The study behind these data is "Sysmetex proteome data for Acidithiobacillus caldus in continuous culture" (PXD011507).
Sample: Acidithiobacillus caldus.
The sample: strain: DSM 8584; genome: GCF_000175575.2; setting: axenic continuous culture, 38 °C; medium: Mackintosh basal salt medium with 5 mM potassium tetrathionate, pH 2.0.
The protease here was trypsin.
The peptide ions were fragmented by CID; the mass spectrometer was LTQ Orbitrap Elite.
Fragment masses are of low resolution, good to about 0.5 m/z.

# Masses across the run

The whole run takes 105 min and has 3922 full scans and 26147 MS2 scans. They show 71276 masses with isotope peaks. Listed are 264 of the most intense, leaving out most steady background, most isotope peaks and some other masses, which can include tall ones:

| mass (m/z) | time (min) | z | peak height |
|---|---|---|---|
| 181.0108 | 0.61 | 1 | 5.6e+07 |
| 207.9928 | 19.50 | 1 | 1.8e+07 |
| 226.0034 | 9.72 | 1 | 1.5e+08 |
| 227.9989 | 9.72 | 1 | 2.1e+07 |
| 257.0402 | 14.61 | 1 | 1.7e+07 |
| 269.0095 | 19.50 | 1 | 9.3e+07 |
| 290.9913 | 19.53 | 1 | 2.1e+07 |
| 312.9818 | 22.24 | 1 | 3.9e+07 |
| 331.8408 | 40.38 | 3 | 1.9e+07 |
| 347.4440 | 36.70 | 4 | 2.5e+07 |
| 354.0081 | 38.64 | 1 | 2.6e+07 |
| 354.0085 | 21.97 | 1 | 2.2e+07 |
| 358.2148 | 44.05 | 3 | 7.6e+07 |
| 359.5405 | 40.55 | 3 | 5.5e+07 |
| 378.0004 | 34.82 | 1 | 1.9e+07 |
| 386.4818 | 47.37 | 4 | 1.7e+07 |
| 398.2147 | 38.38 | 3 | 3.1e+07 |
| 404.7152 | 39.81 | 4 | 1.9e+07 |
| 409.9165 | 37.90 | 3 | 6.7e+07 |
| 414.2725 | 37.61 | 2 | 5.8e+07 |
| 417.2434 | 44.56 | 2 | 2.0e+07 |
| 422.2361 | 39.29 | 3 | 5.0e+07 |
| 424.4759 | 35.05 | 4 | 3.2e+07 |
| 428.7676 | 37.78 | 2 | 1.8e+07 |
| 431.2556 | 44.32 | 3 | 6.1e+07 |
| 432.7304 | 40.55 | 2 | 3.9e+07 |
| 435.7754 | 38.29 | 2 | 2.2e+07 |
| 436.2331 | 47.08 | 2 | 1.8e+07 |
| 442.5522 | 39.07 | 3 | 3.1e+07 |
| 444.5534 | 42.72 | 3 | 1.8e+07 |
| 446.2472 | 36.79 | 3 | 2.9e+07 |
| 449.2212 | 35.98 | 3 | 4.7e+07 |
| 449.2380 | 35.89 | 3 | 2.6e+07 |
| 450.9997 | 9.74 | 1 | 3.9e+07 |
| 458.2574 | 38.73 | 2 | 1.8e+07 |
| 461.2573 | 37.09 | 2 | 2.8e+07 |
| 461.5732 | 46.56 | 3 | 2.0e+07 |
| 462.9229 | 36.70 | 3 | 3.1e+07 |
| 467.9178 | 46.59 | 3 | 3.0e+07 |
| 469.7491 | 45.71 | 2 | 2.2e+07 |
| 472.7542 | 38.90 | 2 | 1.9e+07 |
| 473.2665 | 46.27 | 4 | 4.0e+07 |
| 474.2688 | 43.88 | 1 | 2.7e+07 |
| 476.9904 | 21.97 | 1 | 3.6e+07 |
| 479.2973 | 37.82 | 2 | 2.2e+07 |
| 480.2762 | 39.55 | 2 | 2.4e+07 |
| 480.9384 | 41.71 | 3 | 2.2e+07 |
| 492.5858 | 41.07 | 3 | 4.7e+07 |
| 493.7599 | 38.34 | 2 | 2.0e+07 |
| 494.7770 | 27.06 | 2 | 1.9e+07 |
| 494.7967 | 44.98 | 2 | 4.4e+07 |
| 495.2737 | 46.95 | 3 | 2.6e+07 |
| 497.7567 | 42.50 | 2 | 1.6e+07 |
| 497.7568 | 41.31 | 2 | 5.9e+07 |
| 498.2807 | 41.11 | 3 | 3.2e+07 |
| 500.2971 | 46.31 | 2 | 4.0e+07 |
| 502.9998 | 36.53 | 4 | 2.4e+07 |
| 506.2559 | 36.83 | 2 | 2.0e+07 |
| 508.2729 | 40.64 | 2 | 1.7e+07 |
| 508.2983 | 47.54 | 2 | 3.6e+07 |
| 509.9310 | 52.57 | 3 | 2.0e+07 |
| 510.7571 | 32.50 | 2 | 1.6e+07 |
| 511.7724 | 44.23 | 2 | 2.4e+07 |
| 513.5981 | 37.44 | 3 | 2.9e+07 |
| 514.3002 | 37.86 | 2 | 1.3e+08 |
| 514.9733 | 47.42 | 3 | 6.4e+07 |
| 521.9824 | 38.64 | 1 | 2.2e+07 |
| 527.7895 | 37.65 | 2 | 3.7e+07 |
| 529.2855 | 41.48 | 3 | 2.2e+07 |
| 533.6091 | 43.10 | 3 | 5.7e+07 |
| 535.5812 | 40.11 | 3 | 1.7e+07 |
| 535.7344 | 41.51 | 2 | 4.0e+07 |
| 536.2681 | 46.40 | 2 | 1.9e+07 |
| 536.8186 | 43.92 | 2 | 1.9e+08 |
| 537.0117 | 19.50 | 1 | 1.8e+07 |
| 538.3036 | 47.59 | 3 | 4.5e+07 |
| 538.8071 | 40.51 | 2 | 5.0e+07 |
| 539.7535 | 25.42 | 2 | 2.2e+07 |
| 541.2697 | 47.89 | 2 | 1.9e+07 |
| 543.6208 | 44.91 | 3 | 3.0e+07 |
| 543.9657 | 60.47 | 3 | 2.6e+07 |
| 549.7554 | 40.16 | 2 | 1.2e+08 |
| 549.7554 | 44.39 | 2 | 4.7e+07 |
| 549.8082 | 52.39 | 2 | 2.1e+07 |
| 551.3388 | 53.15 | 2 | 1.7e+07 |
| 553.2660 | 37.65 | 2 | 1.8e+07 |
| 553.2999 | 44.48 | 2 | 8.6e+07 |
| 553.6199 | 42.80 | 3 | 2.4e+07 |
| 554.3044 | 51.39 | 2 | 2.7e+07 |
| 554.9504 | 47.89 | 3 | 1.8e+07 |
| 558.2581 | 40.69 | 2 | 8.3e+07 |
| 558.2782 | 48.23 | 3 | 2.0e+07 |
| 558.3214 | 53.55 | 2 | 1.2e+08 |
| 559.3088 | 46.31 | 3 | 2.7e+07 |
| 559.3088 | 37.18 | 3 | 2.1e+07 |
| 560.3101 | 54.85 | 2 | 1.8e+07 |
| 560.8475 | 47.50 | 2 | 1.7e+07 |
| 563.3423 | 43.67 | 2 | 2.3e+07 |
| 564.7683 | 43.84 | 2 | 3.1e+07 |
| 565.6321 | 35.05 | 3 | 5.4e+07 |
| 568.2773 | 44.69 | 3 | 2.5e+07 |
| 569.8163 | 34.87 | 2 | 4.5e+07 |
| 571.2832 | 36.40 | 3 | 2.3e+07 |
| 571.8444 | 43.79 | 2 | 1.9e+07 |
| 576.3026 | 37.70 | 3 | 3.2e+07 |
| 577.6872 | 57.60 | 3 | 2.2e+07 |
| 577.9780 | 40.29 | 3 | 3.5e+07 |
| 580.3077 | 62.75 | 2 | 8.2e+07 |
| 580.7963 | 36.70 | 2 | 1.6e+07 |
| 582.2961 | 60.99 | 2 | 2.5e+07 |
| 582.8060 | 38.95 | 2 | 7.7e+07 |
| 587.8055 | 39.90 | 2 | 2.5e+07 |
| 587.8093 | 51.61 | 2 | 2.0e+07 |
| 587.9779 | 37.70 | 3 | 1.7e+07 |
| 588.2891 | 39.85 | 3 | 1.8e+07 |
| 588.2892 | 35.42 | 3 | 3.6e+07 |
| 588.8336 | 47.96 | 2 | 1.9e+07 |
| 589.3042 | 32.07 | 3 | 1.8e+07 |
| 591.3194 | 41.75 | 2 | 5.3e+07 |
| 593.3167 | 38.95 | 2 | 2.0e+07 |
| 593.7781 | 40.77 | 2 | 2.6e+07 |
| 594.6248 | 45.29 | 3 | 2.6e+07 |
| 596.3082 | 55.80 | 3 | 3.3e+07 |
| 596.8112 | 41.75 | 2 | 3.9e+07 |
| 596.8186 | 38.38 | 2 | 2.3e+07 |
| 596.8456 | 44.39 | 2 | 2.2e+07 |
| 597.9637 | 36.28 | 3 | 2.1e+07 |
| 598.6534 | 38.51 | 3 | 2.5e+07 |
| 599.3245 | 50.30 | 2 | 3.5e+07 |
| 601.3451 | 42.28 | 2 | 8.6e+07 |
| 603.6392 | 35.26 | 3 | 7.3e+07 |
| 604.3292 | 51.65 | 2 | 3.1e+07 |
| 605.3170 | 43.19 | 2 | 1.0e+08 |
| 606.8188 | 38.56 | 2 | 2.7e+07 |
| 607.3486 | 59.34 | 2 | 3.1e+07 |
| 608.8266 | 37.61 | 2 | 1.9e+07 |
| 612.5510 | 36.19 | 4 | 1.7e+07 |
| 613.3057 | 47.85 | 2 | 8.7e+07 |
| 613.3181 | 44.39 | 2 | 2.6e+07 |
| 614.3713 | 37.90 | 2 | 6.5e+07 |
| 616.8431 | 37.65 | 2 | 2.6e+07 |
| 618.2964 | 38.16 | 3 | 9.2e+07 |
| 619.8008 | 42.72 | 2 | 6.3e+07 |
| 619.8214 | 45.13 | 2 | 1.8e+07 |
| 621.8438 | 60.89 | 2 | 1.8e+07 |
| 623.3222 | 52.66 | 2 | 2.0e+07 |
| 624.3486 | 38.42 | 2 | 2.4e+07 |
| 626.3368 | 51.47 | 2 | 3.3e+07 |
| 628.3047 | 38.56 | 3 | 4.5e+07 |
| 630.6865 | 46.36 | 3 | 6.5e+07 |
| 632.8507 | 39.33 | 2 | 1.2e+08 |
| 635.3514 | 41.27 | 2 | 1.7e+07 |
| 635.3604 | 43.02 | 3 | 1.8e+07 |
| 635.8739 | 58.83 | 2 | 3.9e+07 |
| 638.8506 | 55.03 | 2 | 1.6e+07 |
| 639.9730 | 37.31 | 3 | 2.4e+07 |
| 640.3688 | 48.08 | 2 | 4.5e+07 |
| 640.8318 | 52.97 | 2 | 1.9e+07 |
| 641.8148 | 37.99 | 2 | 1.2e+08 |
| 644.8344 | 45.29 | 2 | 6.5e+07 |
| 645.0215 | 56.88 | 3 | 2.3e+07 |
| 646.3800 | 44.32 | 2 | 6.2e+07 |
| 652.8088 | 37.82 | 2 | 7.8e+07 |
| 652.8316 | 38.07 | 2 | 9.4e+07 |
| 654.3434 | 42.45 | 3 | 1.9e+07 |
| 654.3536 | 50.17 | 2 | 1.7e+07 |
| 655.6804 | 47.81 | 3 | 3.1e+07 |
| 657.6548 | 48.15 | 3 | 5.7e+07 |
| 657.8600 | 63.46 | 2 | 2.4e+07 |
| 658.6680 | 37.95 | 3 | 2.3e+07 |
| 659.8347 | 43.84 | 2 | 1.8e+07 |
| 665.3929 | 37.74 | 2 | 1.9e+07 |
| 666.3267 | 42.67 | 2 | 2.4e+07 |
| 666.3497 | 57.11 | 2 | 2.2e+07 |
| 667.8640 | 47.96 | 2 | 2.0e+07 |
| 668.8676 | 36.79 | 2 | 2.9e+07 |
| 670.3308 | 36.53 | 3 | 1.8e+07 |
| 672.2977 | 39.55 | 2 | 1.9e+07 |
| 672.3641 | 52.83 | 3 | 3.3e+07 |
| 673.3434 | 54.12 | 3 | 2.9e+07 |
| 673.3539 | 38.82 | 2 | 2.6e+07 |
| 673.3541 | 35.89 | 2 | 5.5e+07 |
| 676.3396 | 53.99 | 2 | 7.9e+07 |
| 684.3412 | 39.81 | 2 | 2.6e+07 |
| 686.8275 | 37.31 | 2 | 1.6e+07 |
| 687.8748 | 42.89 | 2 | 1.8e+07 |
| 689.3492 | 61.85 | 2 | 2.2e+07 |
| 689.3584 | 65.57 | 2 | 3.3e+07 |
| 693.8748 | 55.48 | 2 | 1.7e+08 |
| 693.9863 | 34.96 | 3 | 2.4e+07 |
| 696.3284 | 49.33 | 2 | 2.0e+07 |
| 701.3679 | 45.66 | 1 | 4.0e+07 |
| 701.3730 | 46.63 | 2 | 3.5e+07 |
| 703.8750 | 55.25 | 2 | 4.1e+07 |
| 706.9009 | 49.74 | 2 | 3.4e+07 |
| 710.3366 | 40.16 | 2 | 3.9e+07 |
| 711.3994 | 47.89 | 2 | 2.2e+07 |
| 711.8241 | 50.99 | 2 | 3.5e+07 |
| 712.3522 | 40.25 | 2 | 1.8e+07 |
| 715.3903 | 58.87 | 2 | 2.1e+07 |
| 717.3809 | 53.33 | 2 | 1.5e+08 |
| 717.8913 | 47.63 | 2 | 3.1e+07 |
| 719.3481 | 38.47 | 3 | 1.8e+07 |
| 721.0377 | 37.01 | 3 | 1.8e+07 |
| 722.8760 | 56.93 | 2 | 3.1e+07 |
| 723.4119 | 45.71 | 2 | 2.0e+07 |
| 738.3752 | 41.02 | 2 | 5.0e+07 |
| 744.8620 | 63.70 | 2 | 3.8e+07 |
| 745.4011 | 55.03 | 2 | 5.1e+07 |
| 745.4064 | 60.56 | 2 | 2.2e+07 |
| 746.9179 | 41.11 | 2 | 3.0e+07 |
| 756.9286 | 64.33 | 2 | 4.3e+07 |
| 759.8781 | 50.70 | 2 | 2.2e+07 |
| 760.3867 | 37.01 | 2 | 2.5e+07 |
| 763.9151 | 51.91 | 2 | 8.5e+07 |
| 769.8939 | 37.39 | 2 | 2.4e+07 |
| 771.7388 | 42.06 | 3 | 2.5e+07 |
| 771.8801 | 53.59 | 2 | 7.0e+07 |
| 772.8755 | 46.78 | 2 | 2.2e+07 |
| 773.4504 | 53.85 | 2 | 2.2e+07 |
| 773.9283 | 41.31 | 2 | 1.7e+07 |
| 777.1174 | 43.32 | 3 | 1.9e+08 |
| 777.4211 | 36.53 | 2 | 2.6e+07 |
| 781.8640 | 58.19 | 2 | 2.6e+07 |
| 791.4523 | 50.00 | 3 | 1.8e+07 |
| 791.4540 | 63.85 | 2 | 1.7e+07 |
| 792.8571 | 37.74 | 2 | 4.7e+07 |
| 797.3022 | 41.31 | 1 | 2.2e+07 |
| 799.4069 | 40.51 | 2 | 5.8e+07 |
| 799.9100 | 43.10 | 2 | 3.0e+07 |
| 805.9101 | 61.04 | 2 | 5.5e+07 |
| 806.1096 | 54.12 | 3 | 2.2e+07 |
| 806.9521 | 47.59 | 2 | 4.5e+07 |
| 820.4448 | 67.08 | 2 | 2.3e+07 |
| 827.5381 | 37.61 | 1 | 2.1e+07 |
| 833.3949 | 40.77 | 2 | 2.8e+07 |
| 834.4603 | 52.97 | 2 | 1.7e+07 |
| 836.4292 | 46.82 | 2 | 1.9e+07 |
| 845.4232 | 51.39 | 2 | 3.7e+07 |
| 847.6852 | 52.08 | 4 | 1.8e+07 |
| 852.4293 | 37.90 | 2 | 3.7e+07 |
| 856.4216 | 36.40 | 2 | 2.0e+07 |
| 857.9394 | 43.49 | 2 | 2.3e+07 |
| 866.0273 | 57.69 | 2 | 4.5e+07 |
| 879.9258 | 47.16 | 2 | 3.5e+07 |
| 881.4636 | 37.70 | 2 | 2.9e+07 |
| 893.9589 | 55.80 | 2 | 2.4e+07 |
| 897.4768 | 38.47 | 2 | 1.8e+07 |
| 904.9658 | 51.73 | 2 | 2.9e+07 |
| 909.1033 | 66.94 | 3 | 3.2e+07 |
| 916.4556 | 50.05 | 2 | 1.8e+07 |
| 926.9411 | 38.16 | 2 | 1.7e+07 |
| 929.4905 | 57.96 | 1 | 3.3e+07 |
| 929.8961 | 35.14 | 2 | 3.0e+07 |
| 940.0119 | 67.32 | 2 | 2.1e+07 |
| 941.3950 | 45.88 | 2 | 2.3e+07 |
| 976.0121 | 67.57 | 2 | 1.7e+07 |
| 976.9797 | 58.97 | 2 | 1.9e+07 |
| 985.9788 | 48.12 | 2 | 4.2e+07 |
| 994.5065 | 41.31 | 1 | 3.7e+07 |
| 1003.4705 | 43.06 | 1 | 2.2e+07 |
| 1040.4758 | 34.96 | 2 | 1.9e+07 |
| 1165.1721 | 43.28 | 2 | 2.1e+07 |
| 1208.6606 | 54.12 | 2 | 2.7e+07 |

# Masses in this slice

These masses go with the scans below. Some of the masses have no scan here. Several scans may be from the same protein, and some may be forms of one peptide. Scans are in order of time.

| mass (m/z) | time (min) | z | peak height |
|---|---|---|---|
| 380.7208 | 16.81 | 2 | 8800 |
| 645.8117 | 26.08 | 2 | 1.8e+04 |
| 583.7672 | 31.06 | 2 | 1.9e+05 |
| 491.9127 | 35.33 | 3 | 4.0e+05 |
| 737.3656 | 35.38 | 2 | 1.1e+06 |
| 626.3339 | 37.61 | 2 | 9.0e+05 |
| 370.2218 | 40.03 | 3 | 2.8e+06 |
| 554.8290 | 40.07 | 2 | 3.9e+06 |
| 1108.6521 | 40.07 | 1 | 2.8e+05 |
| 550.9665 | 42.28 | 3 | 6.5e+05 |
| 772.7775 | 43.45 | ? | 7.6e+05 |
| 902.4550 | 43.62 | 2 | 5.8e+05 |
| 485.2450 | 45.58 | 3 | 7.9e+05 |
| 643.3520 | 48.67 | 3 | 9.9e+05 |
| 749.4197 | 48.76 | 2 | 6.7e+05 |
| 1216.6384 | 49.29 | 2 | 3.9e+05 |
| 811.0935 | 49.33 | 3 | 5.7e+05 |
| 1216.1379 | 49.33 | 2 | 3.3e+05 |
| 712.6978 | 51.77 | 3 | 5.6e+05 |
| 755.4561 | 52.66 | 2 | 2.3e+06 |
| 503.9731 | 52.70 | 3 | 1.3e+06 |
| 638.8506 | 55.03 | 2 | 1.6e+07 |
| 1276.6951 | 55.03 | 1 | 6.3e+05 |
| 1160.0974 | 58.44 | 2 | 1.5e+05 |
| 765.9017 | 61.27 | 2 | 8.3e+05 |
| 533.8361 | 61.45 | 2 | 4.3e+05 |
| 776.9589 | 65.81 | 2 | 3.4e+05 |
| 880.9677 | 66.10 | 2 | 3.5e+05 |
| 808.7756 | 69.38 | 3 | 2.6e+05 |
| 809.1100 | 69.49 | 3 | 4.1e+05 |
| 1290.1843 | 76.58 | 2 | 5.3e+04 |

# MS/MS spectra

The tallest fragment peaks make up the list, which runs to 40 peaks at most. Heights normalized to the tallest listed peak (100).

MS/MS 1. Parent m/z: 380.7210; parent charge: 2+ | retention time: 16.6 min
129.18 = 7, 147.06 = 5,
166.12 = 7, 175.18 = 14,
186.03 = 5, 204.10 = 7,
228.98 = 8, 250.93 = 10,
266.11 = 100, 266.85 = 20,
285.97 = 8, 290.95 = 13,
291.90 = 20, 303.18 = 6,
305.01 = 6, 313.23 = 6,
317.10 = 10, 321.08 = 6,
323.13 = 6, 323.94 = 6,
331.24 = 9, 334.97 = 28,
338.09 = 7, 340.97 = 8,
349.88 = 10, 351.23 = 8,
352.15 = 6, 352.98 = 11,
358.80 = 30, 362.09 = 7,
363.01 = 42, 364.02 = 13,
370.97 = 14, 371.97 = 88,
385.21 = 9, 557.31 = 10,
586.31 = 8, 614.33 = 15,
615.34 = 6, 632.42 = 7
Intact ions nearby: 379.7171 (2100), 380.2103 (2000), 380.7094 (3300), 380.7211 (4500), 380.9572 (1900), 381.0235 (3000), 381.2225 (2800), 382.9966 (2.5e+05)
Explained peaks: 147.06 is y1; 204.10 is y2; 305.01 is y3; 385.21 is b3; 557.31 is b5; 614.33 is b6; 186.03 is y2-H2O; 371.97 is p-H2O²⁺; 615.34 is b6 isotope
Top hit: RIDATGK (prob. 0.45)
Source protein: Ribulose-phosphate 3-epimerase (rpe, A0A1E7YWP6), if the peptide is right

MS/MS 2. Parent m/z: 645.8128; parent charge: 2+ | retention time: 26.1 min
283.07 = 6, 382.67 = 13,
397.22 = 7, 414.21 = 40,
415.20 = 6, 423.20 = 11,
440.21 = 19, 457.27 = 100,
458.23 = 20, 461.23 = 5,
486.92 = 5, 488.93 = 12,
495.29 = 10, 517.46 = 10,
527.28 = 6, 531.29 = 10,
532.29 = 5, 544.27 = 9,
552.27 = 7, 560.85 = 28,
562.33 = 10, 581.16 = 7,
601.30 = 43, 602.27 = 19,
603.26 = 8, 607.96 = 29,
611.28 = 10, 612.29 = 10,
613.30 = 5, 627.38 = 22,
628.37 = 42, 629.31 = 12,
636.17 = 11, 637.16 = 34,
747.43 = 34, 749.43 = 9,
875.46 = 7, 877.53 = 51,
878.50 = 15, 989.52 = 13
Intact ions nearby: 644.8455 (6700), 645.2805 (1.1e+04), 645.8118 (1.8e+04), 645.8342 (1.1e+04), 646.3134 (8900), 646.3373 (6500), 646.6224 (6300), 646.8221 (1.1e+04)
Explained peaks: 461.23 is y4; 562.33 is y5; 747.43 is y7; 875.46 is y8; 989.52 is y9; 495.29 is y9²⁺; 560.85 is y10²⁺; 544.27 is b5; 601.30 is b6; 527.28 is b5-NH3; 637.16 is p-H2O²⁺; 602.27 is b6 isotope
Top hit: GLMNQGQTDQAK (prob. 0.99)
Source protein: LppC lipoprotein (BAE27_02580, A0A1E7YQA1)

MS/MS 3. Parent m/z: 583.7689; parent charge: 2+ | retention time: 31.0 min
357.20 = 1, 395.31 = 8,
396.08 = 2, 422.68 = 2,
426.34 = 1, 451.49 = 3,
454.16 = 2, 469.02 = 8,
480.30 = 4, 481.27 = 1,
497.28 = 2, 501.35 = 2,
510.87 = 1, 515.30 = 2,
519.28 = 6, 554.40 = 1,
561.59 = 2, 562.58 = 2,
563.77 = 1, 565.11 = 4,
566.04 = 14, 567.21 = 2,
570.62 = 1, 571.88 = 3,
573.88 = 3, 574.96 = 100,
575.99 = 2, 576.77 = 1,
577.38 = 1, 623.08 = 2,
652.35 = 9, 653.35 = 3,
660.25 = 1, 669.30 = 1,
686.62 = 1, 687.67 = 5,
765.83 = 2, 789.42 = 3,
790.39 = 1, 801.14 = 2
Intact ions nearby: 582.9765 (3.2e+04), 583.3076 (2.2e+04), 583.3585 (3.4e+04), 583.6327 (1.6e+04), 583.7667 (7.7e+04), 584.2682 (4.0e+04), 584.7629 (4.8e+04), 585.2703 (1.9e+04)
Explained peaks: 480.30 is y4; 652.35 is y6; 789.42 is y7; 395.31 is y7²⁺; 469.02 is y8²⁺; 519.28 is y9²⁺; 497.28 is b4-H2O; 574.96 is p-H2O²⁺; 481.27 is y4 isotope; 653.35 is y6 isotope; 790.39 is y7 isotope
Top hit: ETFHGDSFAR (prob. 0.99)
Source protein: Transaldolase (tal, A0A1E7YSH5)

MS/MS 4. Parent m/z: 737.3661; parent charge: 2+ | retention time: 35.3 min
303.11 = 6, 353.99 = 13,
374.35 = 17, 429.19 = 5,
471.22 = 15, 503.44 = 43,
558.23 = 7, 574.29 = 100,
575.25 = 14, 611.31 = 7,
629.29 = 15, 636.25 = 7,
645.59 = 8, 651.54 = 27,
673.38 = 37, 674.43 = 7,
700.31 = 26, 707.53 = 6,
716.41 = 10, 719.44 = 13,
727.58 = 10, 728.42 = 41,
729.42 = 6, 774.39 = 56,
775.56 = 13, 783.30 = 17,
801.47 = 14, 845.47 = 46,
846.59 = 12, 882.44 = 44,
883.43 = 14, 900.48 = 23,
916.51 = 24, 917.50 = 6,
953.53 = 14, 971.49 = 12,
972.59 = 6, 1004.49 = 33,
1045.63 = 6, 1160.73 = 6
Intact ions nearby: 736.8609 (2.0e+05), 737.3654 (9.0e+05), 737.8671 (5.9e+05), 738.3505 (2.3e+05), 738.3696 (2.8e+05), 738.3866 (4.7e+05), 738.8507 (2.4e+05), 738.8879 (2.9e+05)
Explained peaks: 303.11 is y2; 374.35 is y3; 503.44 is y4; 574.29 is y5; 673.38 is y6; 774.39 is y7; 845.47 is y8; 916.51 is y9; 1045.63 is y10; 1160.73 is y11; 645.59 is y12²⁺; 429.19 is b4; 558.23 is b5; 629.29 is b6; 700.31 is b7; 801.47 is b8; 900.48 is b9; 971.49 is b10; 636.25 is y12-H2O²⁺; 611.31 is b6-H2O; 783.30 is b8-H2O; 882.44 is b9-H2O; 953.53 is b10-H2O; 728.42 is p-H2O²⁺; 575.25 is y5 isotope; 674.43 is y6 isotope; 775.56 is y7 isotope; 846.59 is y8 isotope; 883.43 is b9-H2O isotope; 917.50 is y9 isotope; 972.59 is b10 isotope
Top hit: LAEDEAATVAEAQR (prob. 0.99)
Source protein: Transaldolase (tal, A0A1E7YSH5)

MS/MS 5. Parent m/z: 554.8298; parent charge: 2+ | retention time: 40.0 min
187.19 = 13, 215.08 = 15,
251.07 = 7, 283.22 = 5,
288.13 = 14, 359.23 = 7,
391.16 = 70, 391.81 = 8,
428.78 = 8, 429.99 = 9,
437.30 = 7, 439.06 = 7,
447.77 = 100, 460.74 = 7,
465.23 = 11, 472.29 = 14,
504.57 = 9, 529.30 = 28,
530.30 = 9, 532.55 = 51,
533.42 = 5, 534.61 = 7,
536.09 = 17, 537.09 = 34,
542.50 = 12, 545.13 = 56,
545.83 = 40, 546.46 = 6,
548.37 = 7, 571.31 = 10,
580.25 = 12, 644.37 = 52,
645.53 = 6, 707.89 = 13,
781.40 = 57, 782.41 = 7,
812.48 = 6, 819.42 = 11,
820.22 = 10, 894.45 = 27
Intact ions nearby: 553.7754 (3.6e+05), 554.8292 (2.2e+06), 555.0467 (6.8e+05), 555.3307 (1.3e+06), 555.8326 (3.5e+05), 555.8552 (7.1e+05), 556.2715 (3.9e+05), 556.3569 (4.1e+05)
Explained peaks: 359.23 is y3; 472.29 is y4; 529.30 is y5; 644.37 is y6; 781.40 is y7; 391.16 is y7²⁺; 894.45 is y8; 447.77 is y8²⁺; 504.57 is y9²⁺; 215.08 is b2; 465.23 is b4; 580.25 is b5; 187.19 is a2; 437.30 is a4; 545.83 is p-H2O²⁺; 530.30 is y5 isotope; 645.53 is y6 isotope; 782.41 is y7 isotope
Top hit: TLIHDGILAR (prob. 0.99)
Source protein: Transaldolase (tal, A0A1E7YSH5)

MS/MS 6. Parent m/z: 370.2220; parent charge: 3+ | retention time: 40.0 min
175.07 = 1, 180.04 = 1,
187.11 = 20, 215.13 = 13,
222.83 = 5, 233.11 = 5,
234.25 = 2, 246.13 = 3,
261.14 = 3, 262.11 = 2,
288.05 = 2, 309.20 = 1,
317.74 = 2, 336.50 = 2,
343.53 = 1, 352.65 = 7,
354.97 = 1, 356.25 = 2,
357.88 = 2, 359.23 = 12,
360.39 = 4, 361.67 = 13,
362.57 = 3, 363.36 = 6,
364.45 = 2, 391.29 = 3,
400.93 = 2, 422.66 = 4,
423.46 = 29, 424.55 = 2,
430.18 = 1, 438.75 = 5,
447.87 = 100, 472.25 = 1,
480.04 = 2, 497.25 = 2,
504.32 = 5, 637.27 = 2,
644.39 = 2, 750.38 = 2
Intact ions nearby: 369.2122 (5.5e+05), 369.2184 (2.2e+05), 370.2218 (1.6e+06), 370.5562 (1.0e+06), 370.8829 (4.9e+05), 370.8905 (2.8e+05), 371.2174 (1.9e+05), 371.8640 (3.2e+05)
Same neutral mass as scan 5, at another charge and at about the same time. Recurring here: that scan's b2, y3, y6, y7²⁺, y8²⁺ and y9²⁺.
Explained peaks: 246.13 is y2; 359.23 is y3; 644.39 is y6; 391.29 is y7²⁺; 447.87 is y8²⁺; 504.32 is y9²⁺; 215.13 is b2; 233.11 is b4²⁺; 750.38 is b7; 438.75 is y8-H2O²⁺; 423.46 is b8-H2O²⁺; 187.11 is a2; 360.39 is y3 isotope
Top hit: TLIHDGILAR (prob. 0.99)
Source protein: Transaldolase (tal, A0A1E7YSH5)

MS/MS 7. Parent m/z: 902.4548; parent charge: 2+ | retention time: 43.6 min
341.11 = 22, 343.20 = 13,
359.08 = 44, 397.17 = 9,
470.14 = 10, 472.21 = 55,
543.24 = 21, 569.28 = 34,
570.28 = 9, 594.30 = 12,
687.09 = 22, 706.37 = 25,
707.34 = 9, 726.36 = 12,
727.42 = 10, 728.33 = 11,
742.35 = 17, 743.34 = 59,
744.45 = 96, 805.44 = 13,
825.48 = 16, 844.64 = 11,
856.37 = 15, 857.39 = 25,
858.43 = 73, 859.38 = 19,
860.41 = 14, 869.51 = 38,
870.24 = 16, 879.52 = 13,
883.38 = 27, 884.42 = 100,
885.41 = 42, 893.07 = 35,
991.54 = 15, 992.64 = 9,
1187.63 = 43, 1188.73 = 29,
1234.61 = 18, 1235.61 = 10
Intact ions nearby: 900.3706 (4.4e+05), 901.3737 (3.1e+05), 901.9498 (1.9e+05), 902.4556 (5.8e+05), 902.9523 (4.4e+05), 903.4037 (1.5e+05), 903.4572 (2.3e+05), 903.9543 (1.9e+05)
Explained peaks: 343.20 is y3; 472.21 is y4; 569.28 is y5; 706.37 is y6; 805.44 is y7; 991.54 is y8; 1187.63 is y10; 594.30 is y10²⁺; 687.09 is y12²⁺; 744.45 is y13²⁺; 844.64 is y15²⁺; 1234.61 is b11; 470.14 is b5-H2O; 893.07 is p-H2O²⁺; 570.28 is y5 isotope; 707.34 is y6 isotope; 992.64 is y8 isotope; 1188.73 is y10 isotope; 1235.61 is b11 isotope
Top hit: DTVDGQPVWVHPEAPR picked at isotope +1 (prob. 0.99)
Source protein: UDP-N-acetylmuramoyl-L-alanyl-D-glutamate--2,6-diaminopimelate ligase (murE, A0A1E7YMX4)

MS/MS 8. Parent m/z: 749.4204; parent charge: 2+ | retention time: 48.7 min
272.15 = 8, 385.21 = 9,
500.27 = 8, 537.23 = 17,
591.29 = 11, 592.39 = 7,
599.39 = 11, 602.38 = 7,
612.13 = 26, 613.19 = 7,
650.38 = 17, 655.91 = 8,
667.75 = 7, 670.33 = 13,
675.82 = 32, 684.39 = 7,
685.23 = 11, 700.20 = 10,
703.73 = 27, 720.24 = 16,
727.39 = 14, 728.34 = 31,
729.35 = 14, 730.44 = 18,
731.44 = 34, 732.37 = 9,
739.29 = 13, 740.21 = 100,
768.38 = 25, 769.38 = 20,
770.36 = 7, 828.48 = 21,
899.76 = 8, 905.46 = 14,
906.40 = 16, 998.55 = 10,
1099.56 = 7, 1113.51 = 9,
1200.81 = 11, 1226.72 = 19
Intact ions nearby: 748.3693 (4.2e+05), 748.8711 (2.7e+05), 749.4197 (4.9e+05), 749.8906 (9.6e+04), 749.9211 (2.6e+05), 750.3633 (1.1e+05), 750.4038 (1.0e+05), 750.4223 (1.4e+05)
Explained peaks: 272.15 is y2; 385.21 is y3; 500.27 is y4; 599.39 is y5; 727.39 is y6; 828.48 is y7; 1099.56 is y10; 650.38 is y12²⁺; 700.20 is y13²⁺; 670.33 is b7; 998.55 is b10; 1113.51 is b11; 1226.72 is b12; 740.21 is p-H2O²⁺
Top hit: VVVTGDVTQVDLPR (prob. 0.99)
Source protein: PhoH-like protein (BAE27_08835, A0A1E7YLZ5)

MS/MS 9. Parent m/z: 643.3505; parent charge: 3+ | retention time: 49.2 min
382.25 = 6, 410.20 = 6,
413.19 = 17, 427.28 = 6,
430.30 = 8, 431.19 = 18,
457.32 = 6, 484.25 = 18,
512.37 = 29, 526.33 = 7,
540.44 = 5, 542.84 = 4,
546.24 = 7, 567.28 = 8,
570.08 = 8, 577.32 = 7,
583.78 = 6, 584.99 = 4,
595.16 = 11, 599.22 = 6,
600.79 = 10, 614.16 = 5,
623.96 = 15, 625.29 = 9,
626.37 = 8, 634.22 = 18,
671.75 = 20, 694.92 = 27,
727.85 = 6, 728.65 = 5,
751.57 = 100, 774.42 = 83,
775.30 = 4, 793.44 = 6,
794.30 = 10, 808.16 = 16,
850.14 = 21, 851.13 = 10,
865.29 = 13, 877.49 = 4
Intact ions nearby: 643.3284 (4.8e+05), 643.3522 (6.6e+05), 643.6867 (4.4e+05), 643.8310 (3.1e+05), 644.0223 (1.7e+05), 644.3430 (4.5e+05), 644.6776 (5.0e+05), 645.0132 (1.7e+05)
Explained peaks: 413.19 is y7²⁺; 526.33 is y9²⁺; 751.57 is y13²⁺; 808.16 is y14²⁺; 865.29 is y15²⁺; 600.79 is y16³⁺; 427.28 is b5; 410.20 is b5-NH3; 512.37 is a6; 430.30 is b9-H2O²⁺ or y11³⁺; 694.92 is y12²⁺ or b14²⁺
Top hit: AGANIITVHPEATIHLDR (prob. 0.90)
Source protein: Ribulose-phosphate 3-epimerase (rpe, A0A1E7YWP6)

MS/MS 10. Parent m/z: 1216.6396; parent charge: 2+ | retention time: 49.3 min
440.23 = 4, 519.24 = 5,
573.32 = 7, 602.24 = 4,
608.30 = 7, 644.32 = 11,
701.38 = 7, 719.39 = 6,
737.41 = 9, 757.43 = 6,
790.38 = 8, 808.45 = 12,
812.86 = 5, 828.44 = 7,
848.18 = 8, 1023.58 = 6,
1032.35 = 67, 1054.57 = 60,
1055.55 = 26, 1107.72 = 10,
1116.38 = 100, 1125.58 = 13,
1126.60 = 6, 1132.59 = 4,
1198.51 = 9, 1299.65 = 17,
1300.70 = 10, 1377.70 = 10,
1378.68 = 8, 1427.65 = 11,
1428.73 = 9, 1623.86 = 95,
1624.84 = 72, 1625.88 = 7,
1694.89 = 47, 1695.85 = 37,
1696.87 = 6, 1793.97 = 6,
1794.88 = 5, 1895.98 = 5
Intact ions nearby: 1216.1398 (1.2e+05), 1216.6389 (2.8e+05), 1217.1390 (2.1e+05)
Explained peaks: 573.32 is y5; 644.32 is y6; 757.43 is y7; 828.44 is y8; 1054.57 is y10; 1125.58 is y11; 1299.65 is y13; 1427.65 is y14; 1623.86 is y16; 1694.89 is y17; 848.18 is y17²⁺; 1793.97 is y18; 1032.35 is y21²⁺; 1116.38 is y23²⁺; 737.41 is b8; 808.45 is b9; 1132.59 is b12; 1377.70 is b15; 519.24 is b6-H2O; 719.39 is b8-H2O; 790.38 is b9-H2O; 1055.55 is y10 isotope; 1126.60 is y11 isotope; 1300.70 is y13 isotope; 1378.68 is b15 isotope; 1428.73 is y14 isotope; 1624.84 is y16 isotope; 1695.85 is y17 isotope; 1794.88 is y18 isotope
Top hit: EAPAPATVAPVQSSAPEALAAQAQR picked at isotope +1 (prob. 0.98)
Source protein: LppC lipoprotein (BAE27_02580, A0A1E7YQA1)

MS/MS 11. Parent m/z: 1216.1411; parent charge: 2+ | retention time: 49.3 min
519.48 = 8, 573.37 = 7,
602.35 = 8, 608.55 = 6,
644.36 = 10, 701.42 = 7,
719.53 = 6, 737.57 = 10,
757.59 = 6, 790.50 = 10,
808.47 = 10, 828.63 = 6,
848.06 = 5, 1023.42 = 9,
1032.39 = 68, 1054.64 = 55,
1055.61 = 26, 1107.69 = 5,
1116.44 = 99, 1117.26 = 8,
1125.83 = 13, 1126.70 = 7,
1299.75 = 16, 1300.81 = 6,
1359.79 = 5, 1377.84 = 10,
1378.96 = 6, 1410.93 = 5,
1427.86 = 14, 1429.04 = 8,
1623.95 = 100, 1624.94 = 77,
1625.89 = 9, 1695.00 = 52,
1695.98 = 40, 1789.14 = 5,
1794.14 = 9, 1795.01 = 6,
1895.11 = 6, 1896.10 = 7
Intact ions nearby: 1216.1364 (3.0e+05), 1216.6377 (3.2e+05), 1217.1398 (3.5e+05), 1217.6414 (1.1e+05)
Explained peaks: 573.37 is y5; 644.36 is y6; 757.59 is y7; 828.63 is y8; 1054.64 is y10; 1125.83 is y11; 1299.75 is y13; 1427.86 is y14; 1623.95 is y16; 1695.00 is y17; 848.06 is y17²⁺; 1794.14 is y18; 1895.11 is y19; 1032.39 is y21²⁺; 1116.44 is y23²⁺; 737.57 is b8; 808.47 is b9; 1377.84 is b15; 1107.69 is y11-H2O; 1410.93 is y14-NH3; 1023.42 is y21-H2O²⁺; 519.48 is b6-H2O; 719.53 is b8-H2O; 790.50 is b9-H2O; 1359.79 is b15-H2O; 1055.61 is y10 isotope; 1126.70 is y11 isotope; 1300.81 is y13 isotope; 1378.96 is b15 isotope; 1429.04 is y14 isotope; 1624.94 is y16 isotope; 1695.98 is y17 isotope; 1795.01 is y18 isotope; 1896.10 is y19 isotope
Top hit: EAPAPATVAPVQSSAPEALAAQAQR (prob. 0.99)
Source protein: LppC lipoprotein (BAE27_02580, A0A1E7YQA1)

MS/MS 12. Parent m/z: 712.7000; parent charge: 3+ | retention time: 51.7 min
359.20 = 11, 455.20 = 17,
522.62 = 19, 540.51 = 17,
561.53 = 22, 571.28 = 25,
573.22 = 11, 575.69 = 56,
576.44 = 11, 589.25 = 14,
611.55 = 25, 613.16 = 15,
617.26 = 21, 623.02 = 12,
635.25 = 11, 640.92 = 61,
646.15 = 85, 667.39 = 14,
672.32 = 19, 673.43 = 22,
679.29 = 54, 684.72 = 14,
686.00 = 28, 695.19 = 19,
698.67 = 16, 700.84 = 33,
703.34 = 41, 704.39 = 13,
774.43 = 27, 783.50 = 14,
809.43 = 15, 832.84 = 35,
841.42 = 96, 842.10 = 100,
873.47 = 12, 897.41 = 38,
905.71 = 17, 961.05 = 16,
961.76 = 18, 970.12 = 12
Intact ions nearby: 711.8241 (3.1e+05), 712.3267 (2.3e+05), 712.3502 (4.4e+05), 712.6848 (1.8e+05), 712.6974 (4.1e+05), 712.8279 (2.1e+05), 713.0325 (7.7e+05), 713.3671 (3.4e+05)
Explained peaks: 359.20 is y3; 571.28 is y5; 672.32 is y6; 809.43 is y7; 522.62 is y9²⁺; 686.00 is y12²⁺; 841.42 is y15²⁺; 561.53 is y15³⁺; 905.71 is y16²⁺; 679.29 is y18³⁺; 455.20 is b4; 667.39 is b6; 783.50 is b14²⁺; 774.43 is b14-H2O²⁺
Top hit: TPQQPDVLVDYAHTPDALR (prob. 0.99)
Source protein: UDP-N-acetylmuramoyl-L-alanyl-D-glutamate--2,6-diaminopimelate ligase (murE, A0A1E7YMX4)

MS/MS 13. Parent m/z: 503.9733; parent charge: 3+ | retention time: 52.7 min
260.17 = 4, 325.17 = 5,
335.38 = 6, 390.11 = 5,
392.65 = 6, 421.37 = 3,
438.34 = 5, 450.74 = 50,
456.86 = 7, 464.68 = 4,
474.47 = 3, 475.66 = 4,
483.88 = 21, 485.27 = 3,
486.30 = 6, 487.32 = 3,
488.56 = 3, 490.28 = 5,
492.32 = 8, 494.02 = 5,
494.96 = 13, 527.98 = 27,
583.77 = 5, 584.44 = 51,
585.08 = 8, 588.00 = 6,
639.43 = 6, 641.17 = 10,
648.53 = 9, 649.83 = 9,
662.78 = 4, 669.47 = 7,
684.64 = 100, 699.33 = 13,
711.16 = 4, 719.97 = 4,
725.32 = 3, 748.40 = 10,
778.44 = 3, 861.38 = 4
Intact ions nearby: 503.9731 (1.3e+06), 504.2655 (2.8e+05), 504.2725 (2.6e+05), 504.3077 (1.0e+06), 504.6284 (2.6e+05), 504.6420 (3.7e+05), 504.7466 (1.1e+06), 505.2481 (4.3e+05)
Explained peaks: 260.17 is y2; 669.47 is y6; 392.65 is y7²⁺; 492.32 is y9²⁺; 527.98 is y10²⁺; 584.44 is y11²⁺; 641.17 is y12²⁺; 684.64 is y13²⁺; 719.97 is y14²⁺; 421.37 is b9²⁺; 450.74 is y13-H2O³⁺; 325.17 is b4-H2O; 438.34 is b5-H2O
Top hit: AASILAAKDPLQALK (prob. 0.99)
Source protein: Uncharacterized protein (BAE27_15905, A0A1E7YYZ8)

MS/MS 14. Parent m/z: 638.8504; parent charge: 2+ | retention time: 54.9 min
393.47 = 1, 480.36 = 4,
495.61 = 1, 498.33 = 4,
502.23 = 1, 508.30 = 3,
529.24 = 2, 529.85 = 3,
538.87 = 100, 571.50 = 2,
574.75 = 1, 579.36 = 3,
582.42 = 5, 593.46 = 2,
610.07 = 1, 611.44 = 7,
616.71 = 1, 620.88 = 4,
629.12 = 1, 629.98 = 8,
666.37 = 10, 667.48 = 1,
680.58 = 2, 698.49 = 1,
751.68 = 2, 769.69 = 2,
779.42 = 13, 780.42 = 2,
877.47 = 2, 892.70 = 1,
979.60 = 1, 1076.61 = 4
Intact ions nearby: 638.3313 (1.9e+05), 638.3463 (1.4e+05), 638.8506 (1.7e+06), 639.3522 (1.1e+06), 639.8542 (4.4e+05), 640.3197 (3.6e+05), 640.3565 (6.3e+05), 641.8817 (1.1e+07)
Explained peaks: 508.30 is y4; 579.36 is y5; 666.37 is y6; 779.42 is y7; 1076.61 is y10; 538.87 is y10²⁺; 582.42 is y11²⁺; 498.33 is b5; 611.44 is b6; 698.49 is b7; 529.85 is y10-H2O²⁺; 480.36 is b5-H2O; 593.46 is b6-H2O; 629.98 is p-H2O²⁺; 667.48 is y6 isotope; 780.42 is y7 isotope
Top hit: ISPSILSADFAR (prob. 0.99)
Source protein: Ribulose-phosphate 3-epimerase (rpe, A0A1E7YWP6)

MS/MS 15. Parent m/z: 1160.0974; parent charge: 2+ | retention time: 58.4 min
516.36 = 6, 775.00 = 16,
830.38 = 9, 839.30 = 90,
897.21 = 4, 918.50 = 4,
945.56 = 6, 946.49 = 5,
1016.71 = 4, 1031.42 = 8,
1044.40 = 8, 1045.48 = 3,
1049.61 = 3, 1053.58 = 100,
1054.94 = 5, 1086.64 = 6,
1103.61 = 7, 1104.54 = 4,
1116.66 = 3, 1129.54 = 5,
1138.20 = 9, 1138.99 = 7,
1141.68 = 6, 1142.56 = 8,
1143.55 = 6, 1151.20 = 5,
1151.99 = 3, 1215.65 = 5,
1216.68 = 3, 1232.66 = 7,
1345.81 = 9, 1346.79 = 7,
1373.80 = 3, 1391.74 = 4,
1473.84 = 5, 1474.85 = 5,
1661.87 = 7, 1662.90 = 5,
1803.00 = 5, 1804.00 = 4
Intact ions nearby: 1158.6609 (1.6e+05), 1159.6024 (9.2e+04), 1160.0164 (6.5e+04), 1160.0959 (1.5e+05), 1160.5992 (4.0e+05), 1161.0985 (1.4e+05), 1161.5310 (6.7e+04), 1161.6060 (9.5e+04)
Explained peaks: 918.50 is y9; 1049.61 is y10; 1391.74 is y13; 839.30 is y15²⁺; 1142.56 is b10; 1031.42 is y10-H2O; 516.36 is y10-H2O²⁺; 830.38 is y15-H2O²⁺ or y15-NH3²⁺; 1151.20 is p-H2O²⁺; 1143.55 is b10 isotope
Top hit: VDTLVDERLTQMGTAQAMALR (prob. 0.90); or VISEEVGMKLESASLNDLGQAK picked at isotope +1 (prob. 0.05)
Different peptides fit this precursor.
Source protein: Transaldolase (tal, A0A1E7YSH5)

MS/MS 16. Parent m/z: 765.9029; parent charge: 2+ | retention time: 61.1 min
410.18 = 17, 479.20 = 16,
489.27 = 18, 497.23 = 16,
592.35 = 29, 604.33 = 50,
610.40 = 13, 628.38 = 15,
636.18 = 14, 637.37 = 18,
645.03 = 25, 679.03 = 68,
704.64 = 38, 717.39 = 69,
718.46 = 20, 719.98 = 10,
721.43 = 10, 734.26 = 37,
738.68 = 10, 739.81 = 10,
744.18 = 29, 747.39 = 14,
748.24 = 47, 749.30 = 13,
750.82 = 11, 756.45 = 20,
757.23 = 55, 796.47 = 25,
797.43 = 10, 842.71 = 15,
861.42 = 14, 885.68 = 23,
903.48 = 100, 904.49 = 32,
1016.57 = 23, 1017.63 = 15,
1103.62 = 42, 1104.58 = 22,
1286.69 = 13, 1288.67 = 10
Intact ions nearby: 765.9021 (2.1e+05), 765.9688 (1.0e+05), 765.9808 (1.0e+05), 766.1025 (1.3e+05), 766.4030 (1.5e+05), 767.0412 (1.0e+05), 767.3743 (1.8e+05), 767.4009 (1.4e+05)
Explained peaks: 489.27 is y4; 604.33 is y5; 717.39 is y6; 903.48 is y7; 1016.57 is y8; 1103.62 is y9; 1288.67 is y11; 645.03 is y11²⁺; 628.38 is b6; 410.18 is b4-H2O; 497.23 is b5-H2O; 610.40 is b6-H2O; 796.47 is b7-H2O; 757.23 is p-H2O²⁺; 718.46 is y6 isotope; 904.49 is y7 isotope; 1017.63 is y8 isotope; 1104.58 is y9 isotope
Top hit: ELGQSLWLDNLSR (prob. 0.99)
Source protein: Transaldolase (tal, A0A1E7YSH5)

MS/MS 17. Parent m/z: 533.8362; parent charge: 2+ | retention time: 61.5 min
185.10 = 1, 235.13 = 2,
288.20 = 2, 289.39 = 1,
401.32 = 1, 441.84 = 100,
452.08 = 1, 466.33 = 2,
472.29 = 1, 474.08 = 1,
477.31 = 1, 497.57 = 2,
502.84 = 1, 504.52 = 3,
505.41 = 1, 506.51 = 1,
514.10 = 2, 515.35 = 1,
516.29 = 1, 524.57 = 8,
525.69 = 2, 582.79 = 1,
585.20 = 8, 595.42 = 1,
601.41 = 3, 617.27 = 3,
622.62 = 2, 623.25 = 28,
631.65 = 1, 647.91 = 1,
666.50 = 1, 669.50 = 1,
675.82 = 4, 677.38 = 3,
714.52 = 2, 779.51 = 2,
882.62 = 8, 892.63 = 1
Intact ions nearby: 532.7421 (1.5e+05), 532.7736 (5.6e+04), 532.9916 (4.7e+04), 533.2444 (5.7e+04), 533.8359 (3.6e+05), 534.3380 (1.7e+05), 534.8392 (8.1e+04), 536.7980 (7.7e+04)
Explained peaks: 601.41 is y5; 882.62 is y8; 441.84 is y8²⁺; 466.33 is b5; 779.51 is b8
Top hit: IAPAIEALLR (prob. 0.99)
Source protein: Glutathione peroxidase (BAE27_02455, A0A1E7YS47)

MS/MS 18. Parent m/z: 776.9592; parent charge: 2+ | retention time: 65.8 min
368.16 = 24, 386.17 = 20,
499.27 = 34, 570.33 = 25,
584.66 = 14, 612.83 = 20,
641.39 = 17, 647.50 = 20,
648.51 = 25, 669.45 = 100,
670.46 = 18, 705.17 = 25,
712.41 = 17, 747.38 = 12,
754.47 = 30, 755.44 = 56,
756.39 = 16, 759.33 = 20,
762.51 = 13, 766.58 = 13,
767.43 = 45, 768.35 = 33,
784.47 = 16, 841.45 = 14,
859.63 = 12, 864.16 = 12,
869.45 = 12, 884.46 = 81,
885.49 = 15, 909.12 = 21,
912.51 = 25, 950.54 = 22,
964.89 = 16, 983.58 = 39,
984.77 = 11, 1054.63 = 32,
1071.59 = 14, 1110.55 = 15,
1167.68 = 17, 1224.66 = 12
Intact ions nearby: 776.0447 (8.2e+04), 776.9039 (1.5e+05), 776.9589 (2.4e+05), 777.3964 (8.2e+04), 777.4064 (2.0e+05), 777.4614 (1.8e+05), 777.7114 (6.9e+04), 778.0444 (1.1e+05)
Explained peaks: 669.45 is y6; 784.47 is y7; 912.51 is y8; 983.58 is y9; 1054.63 is y10; 1167.68 is y11; 386.17 is b4; 499.27 is b5; 570.33 is b6; 641.39 is b7; 884.46 is b9; 647.50 is b13²⁺; 368.16 is b4-H2O; 670.46 is y6 isotope; 885.49 is b9 isotope; 984.77 is y9 isotope
Top hit: (+43.01)-AASILAAKDPLQALK (prob. 0.85)
Source protein: Uncharacterized protein (BAE27_15905, A0A1E7YYZ8)

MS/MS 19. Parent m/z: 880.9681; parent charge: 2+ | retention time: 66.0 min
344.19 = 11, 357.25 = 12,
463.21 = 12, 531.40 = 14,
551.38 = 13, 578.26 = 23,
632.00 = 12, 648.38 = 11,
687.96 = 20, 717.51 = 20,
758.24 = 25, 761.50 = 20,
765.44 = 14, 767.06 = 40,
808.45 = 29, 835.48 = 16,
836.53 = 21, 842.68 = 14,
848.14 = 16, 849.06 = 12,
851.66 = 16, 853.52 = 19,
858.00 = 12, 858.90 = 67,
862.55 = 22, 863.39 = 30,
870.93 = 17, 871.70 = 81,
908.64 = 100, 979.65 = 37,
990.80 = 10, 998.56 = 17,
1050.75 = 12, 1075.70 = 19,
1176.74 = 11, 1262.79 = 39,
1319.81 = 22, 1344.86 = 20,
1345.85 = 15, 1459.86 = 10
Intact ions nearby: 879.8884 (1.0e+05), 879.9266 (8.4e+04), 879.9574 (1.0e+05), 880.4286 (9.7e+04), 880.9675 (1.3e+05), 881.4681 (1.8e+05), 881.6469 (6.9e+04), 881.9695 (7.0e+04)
Explained peaks: 551.38 is y4; 908.64 is y7; 979.65 is y8; 1050.75 is y9; 1262.79 is y11; 632.00 is y11²⁺; 1319.81 is y12; 717.51 is y13²⁺; 767.06 is y14²⁺; 853.52 is b9; 578.26 is b6-H2O; 765.44 is b8-NH3; 835.48 is b9-H2O; 836.53 is b9-NH3; 871.70 is p-H2O²⁺
Top hit: VEVNGPDAAPLFQYLK (prob. 0.99)
Source protein: Glutathione peroxidase (BAE27_02455, A0A1E7YS47)

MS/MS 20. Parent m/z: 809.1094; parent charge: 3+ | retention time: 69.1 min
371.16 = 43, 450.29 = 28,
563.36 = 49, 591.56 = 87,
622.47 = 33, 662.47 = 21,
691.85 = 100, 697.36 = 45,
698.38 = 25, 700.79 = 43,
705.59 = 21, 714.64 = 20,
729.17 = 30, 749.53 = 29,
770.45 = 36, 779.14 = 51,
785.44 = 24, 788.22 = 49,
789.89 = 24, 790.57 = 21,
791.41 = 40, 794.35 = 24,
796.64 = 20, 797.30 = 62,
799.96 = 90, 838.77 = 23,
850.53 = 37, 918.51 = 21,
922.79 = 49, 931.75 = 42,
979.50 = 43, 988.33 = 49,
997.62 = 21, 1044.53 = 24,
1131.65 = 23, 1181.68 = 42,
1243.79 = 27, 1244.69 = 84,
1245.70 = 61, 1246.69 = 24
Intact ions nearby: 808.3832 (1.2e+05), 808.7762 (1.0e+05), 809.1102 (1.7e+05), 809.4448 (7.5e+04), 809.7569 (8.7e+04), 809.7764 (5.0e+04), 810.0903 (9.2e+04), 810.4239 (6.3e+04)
Explained peaks: 450.29 is y3; 563.36 is y4; 662.47 is y5; 749.53 is y6; 850.53 is y7; 997.62 is y8; 1181.68 is y10; 591.56 is y10²⁺; 785.44 is y22³⁺; 1243.79 is b13; 622.47 is b13²⁺; 714.64 is b15²⁺; 788.22 is b16²⁺; 838.77 is b17²⁺; 931.75 is b19²⁺; 988.33 is b20²⁺; 705.59 is b15-H2O²⁺
Top hit: AGPPIHLIATTGNPSFTSVLFQR picked at isotope +1 (prob. 0.85); or AGPPIHLIATTGN(+0.98)PSFTSVLFQR (prob. 0.05)
The extra dalton could be deamidation or an isotope peak.
Source protein: LppC lipoprotein (BAE27_02580, A0A1E7YQA1)

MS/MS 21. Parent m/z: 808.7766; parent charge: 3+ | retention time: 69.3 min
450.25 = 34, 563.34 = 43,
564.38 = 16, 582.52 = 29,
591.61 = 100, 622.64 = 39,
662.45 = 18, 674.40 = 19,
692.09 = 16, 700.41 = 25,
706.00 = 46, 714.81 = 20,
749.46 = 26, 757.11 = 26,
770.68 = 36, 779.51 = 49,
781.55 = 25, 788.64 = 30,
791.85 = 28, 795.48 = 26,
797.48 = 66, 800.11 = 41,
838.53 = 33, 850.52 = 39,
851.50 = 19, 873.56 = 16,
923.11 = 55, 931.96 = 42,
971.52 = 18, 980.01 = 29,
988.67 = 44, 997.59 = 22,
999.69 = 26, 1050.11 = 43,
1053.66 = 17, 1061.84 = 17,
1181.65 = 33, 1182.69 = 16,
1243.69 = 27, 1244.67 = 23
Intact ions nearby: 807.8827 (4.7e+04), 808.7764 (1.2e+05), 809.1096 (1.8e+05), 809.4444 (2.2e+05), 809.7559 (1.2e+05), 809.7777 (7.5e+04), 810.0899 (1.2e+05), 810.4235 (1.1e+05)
Explained peaks: 450.25 is y3; 563.34 is y4; 662.45 is y5; 749.46 is y6; 850.52 is y7; 997.59 is y8; 1181.65 is y10; 591.61 is y10²⁺; 971.52 is b10; 1243.69 is b13; 622.64 is b13²⁺; 714.81 is b15²⁺; 838.53 is b17²⁺; 931.96 is b19²⁺; 1061.84 is b21²⁺; 781.55 is b8-H2O; 564.38 is y4 isotope; 851.50 is y7 isotope; 1182.69 is y10 isotope; 1244.67 is b13 isotope
Top hit: AGPPIHLIATTGNPSFTSVLFQR (prob. 0.90)
Source protein: LppC lipoprotein (BAE27_02580, A0A1E7YQA1)

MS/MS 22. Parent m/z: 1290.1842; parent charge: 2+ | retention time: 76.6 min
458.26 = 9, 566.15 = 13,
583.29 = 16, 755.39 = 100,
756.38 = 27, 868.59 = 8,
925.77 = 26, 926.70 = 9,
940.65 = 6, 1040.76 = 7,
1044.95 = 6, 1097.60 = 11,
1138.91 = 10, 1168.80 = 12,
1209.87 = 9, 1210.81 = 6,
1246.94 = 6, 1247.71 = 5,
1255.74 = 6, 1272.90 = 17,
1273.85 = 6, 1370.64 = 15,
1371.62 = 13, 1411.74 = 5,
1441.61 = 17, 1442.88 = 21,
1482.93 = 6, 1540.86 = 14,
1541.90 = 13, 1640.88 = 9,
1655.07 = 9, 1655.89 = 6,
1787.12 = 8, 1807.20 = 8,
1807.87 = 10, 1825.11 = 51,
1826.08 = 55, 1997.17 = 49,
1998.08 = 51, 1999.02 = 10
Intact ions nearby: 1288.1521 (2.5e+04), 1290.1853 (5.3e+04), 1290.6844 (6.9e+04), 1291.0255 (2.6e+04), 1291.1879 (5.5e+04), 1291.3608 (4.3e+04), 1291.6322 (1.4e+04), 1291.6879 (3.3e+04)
Explained peaks: 458.26 is y4; 755.39 is y7; 868.59 is y8; 925.77 is y9; 1040.76 is y10; 1097.60 is y11; 1168.80 is y12; 1370.64 is y14; 1441.61 is y15; 1540.86 is y16; 1787.12 is y18; 1997.17 is y20; 583.29 is b6; 940.65 is b9; 1138.91 is b11; 1209.87 is b12; 1411.74 is b14; 1482.93 is b15; 1655.07 is b17; 1825.11 is b19; 1807.20 is b19-H2O; 1807.87 is b19-NH3; 756.38 is y7 isotope; 926.70 is y9 isotope; 1210.81 is b12 isotope; 1371.62 is y14 isotope; 1541.90 is y16 isotope; 1655.89 is b17 isotope; 1826.08 is b19 isotope; 1998.08 is y20 isotope
Top hit: AVNANIPIFVVASDAGDGLPSLPDAR (prob. 0.99)
Source protein: LppC lipoprotein (BAE27_02580, A0A1E7YQA1)

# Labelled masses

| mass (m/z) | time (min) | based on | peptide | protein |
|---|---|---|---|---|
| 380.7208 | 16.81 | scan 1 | RIDATGK (only a guess) | rpe, if the peptide is right |
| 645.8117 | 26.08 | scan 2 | GLMNQGQTDQAK | LppC lipoprotein (A0A1E7YQA1) |
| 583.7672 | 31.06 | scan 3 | ETFHGDSFAR | tal |
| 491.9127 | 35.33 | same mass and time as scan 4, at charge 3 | LAEDEAATVAEAQR | tal |
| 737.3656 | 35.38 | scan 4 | LAEDEAATVAEAQR | tal |
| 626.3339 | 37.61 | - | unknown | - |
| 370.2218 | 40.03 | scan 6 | TLIHDGILAR | tal |
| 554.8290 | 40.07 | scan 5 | TLIHDGILAR | tal |
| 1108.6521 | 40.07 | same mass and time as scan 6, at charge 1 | TLIHDGILAR | tal |
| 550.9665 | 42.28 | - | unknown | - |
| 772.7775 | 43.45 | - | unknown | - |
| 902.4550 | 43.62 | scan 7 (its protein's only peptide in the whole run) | DTVDGQPVWVHPEAPR picked at isotope +1 | murE (rests on one peptide) |
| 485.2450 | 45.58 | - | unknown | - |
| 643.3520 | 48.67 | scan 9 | AGANIITVHPEATIHLDR | rpe |
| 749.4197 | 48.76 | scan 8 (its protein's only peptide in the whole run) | VVVTGDVTQVDLPR | PhoH-like protein (A0A1E7YLZ5) (rests on one peptide) |
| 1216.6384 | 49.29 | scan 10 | EAPAPATVAPVQSSAPEALAAQAQR picked at isotope +1 | LppC lipoprotein (A0A1E7YQA1) |
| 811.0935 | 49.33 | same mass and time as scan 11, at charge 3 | EAPAPATVAPVQSSAPEALAAQAQR | LppC lipoprotein (A0A1E7YQA1) |
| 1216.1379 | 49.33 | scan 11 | EAPAPATVAPVQSSAPEALAAQAQR | LppC lipoprotein (A0A1E7YQA1) |
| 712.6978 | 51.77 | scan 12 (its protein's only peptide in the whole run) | TPQQPDVLVDYAHTPDALR | murE (rests on one peptide) |
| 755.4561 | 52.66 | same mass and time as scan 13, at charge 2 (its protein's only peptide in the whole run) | AASILAAKDPLQALK | Uncharacterized protein (A0A1E7YYZ8) (rests on one peptide) |
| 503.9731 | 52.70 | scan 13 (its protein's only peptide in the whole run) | AASILAAKDPLQALK | Uncharacterized protein (A0A1E7YYZ8) (rests on one peptide) |
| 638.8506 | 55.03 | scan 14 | ISPSILSADFAR | rpe |
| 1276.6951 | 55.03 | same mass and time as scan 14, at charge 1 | ISPSILSADFAR | rpe |
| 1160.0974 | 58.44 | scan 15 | VDTLVDERLTQMGTAQAMALR | tal |
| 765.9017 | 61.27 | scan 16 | ELGQSLWLDNLSR | tal |
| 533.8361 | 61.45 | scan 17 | IAPAIEALLR | Glutathione peroxidase (A0A1E7YS47) |
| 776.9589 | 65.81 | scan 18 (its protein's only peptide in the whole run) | (+43.01)-AASILAAKDPLQALK | Uncharacterized protein (A0A1E7YYZ8) (rests on one peptide) |
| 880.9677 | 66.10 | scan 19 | VEVNGPDAAPLFQYLK | Glutathione peroxidase (A0A1E7YS47) |
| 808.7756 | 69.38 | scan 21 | AGPPIHLIATTGNPSFTSVLFQR | LppC lipoprotein (A0A1E7YQA1) |
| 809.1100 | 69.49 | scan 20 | AGPPIHLIATTGNPSFTSVLFQR picked at isotope +1 | LppC lipoprotein (A0A1E7YQA1) |
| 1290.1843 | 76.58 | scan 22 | AVNANIPIFVVASDAGDGLPSLPDAR | LppC lipoprotein (A0A1E7YQA1) |

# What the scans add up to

- Scans 2, 10, 11, 20, 21 and 22: 4 peptides of LppC lipoprotein (BAE27_02580, A0A1E7YQA1). These scans cover residues 38-62, 135-146, 314-336 and 485-510 of its 612 residues.
- Scans 3, 4, 5, 6, 15 and 16: 5 peptides of Transaldolase (tal, A0A1E7YSH5). These scans cover residues 11-33, 113-126, 206-226 and 243-252 of its 364 residues.
- Scans 7 and 12: 2 peptides of UDP-N-acetylmuramoyl-L-alanyl-D-glutamate--2,6-diaminopimelate ligase (murE, A0A1E7YMX4). These scans cover residues 73-88 and 334-352 of its 478 residues.
- Scans 9 and 14: 2 peptides of Ribulose-phosphate 3-epimerase (rpe, A0A1E7YWP6). These scans cover residues 6-17 and 83-100 of its 219 residues. Scan 1 may belong here too.
- Scans 17 and 19: 2 peptides of Glutathione peroxidase (BAE27_02455, A0A1E7YS47). These scans cover residues 99-114 and 153-162 of its 165 residues.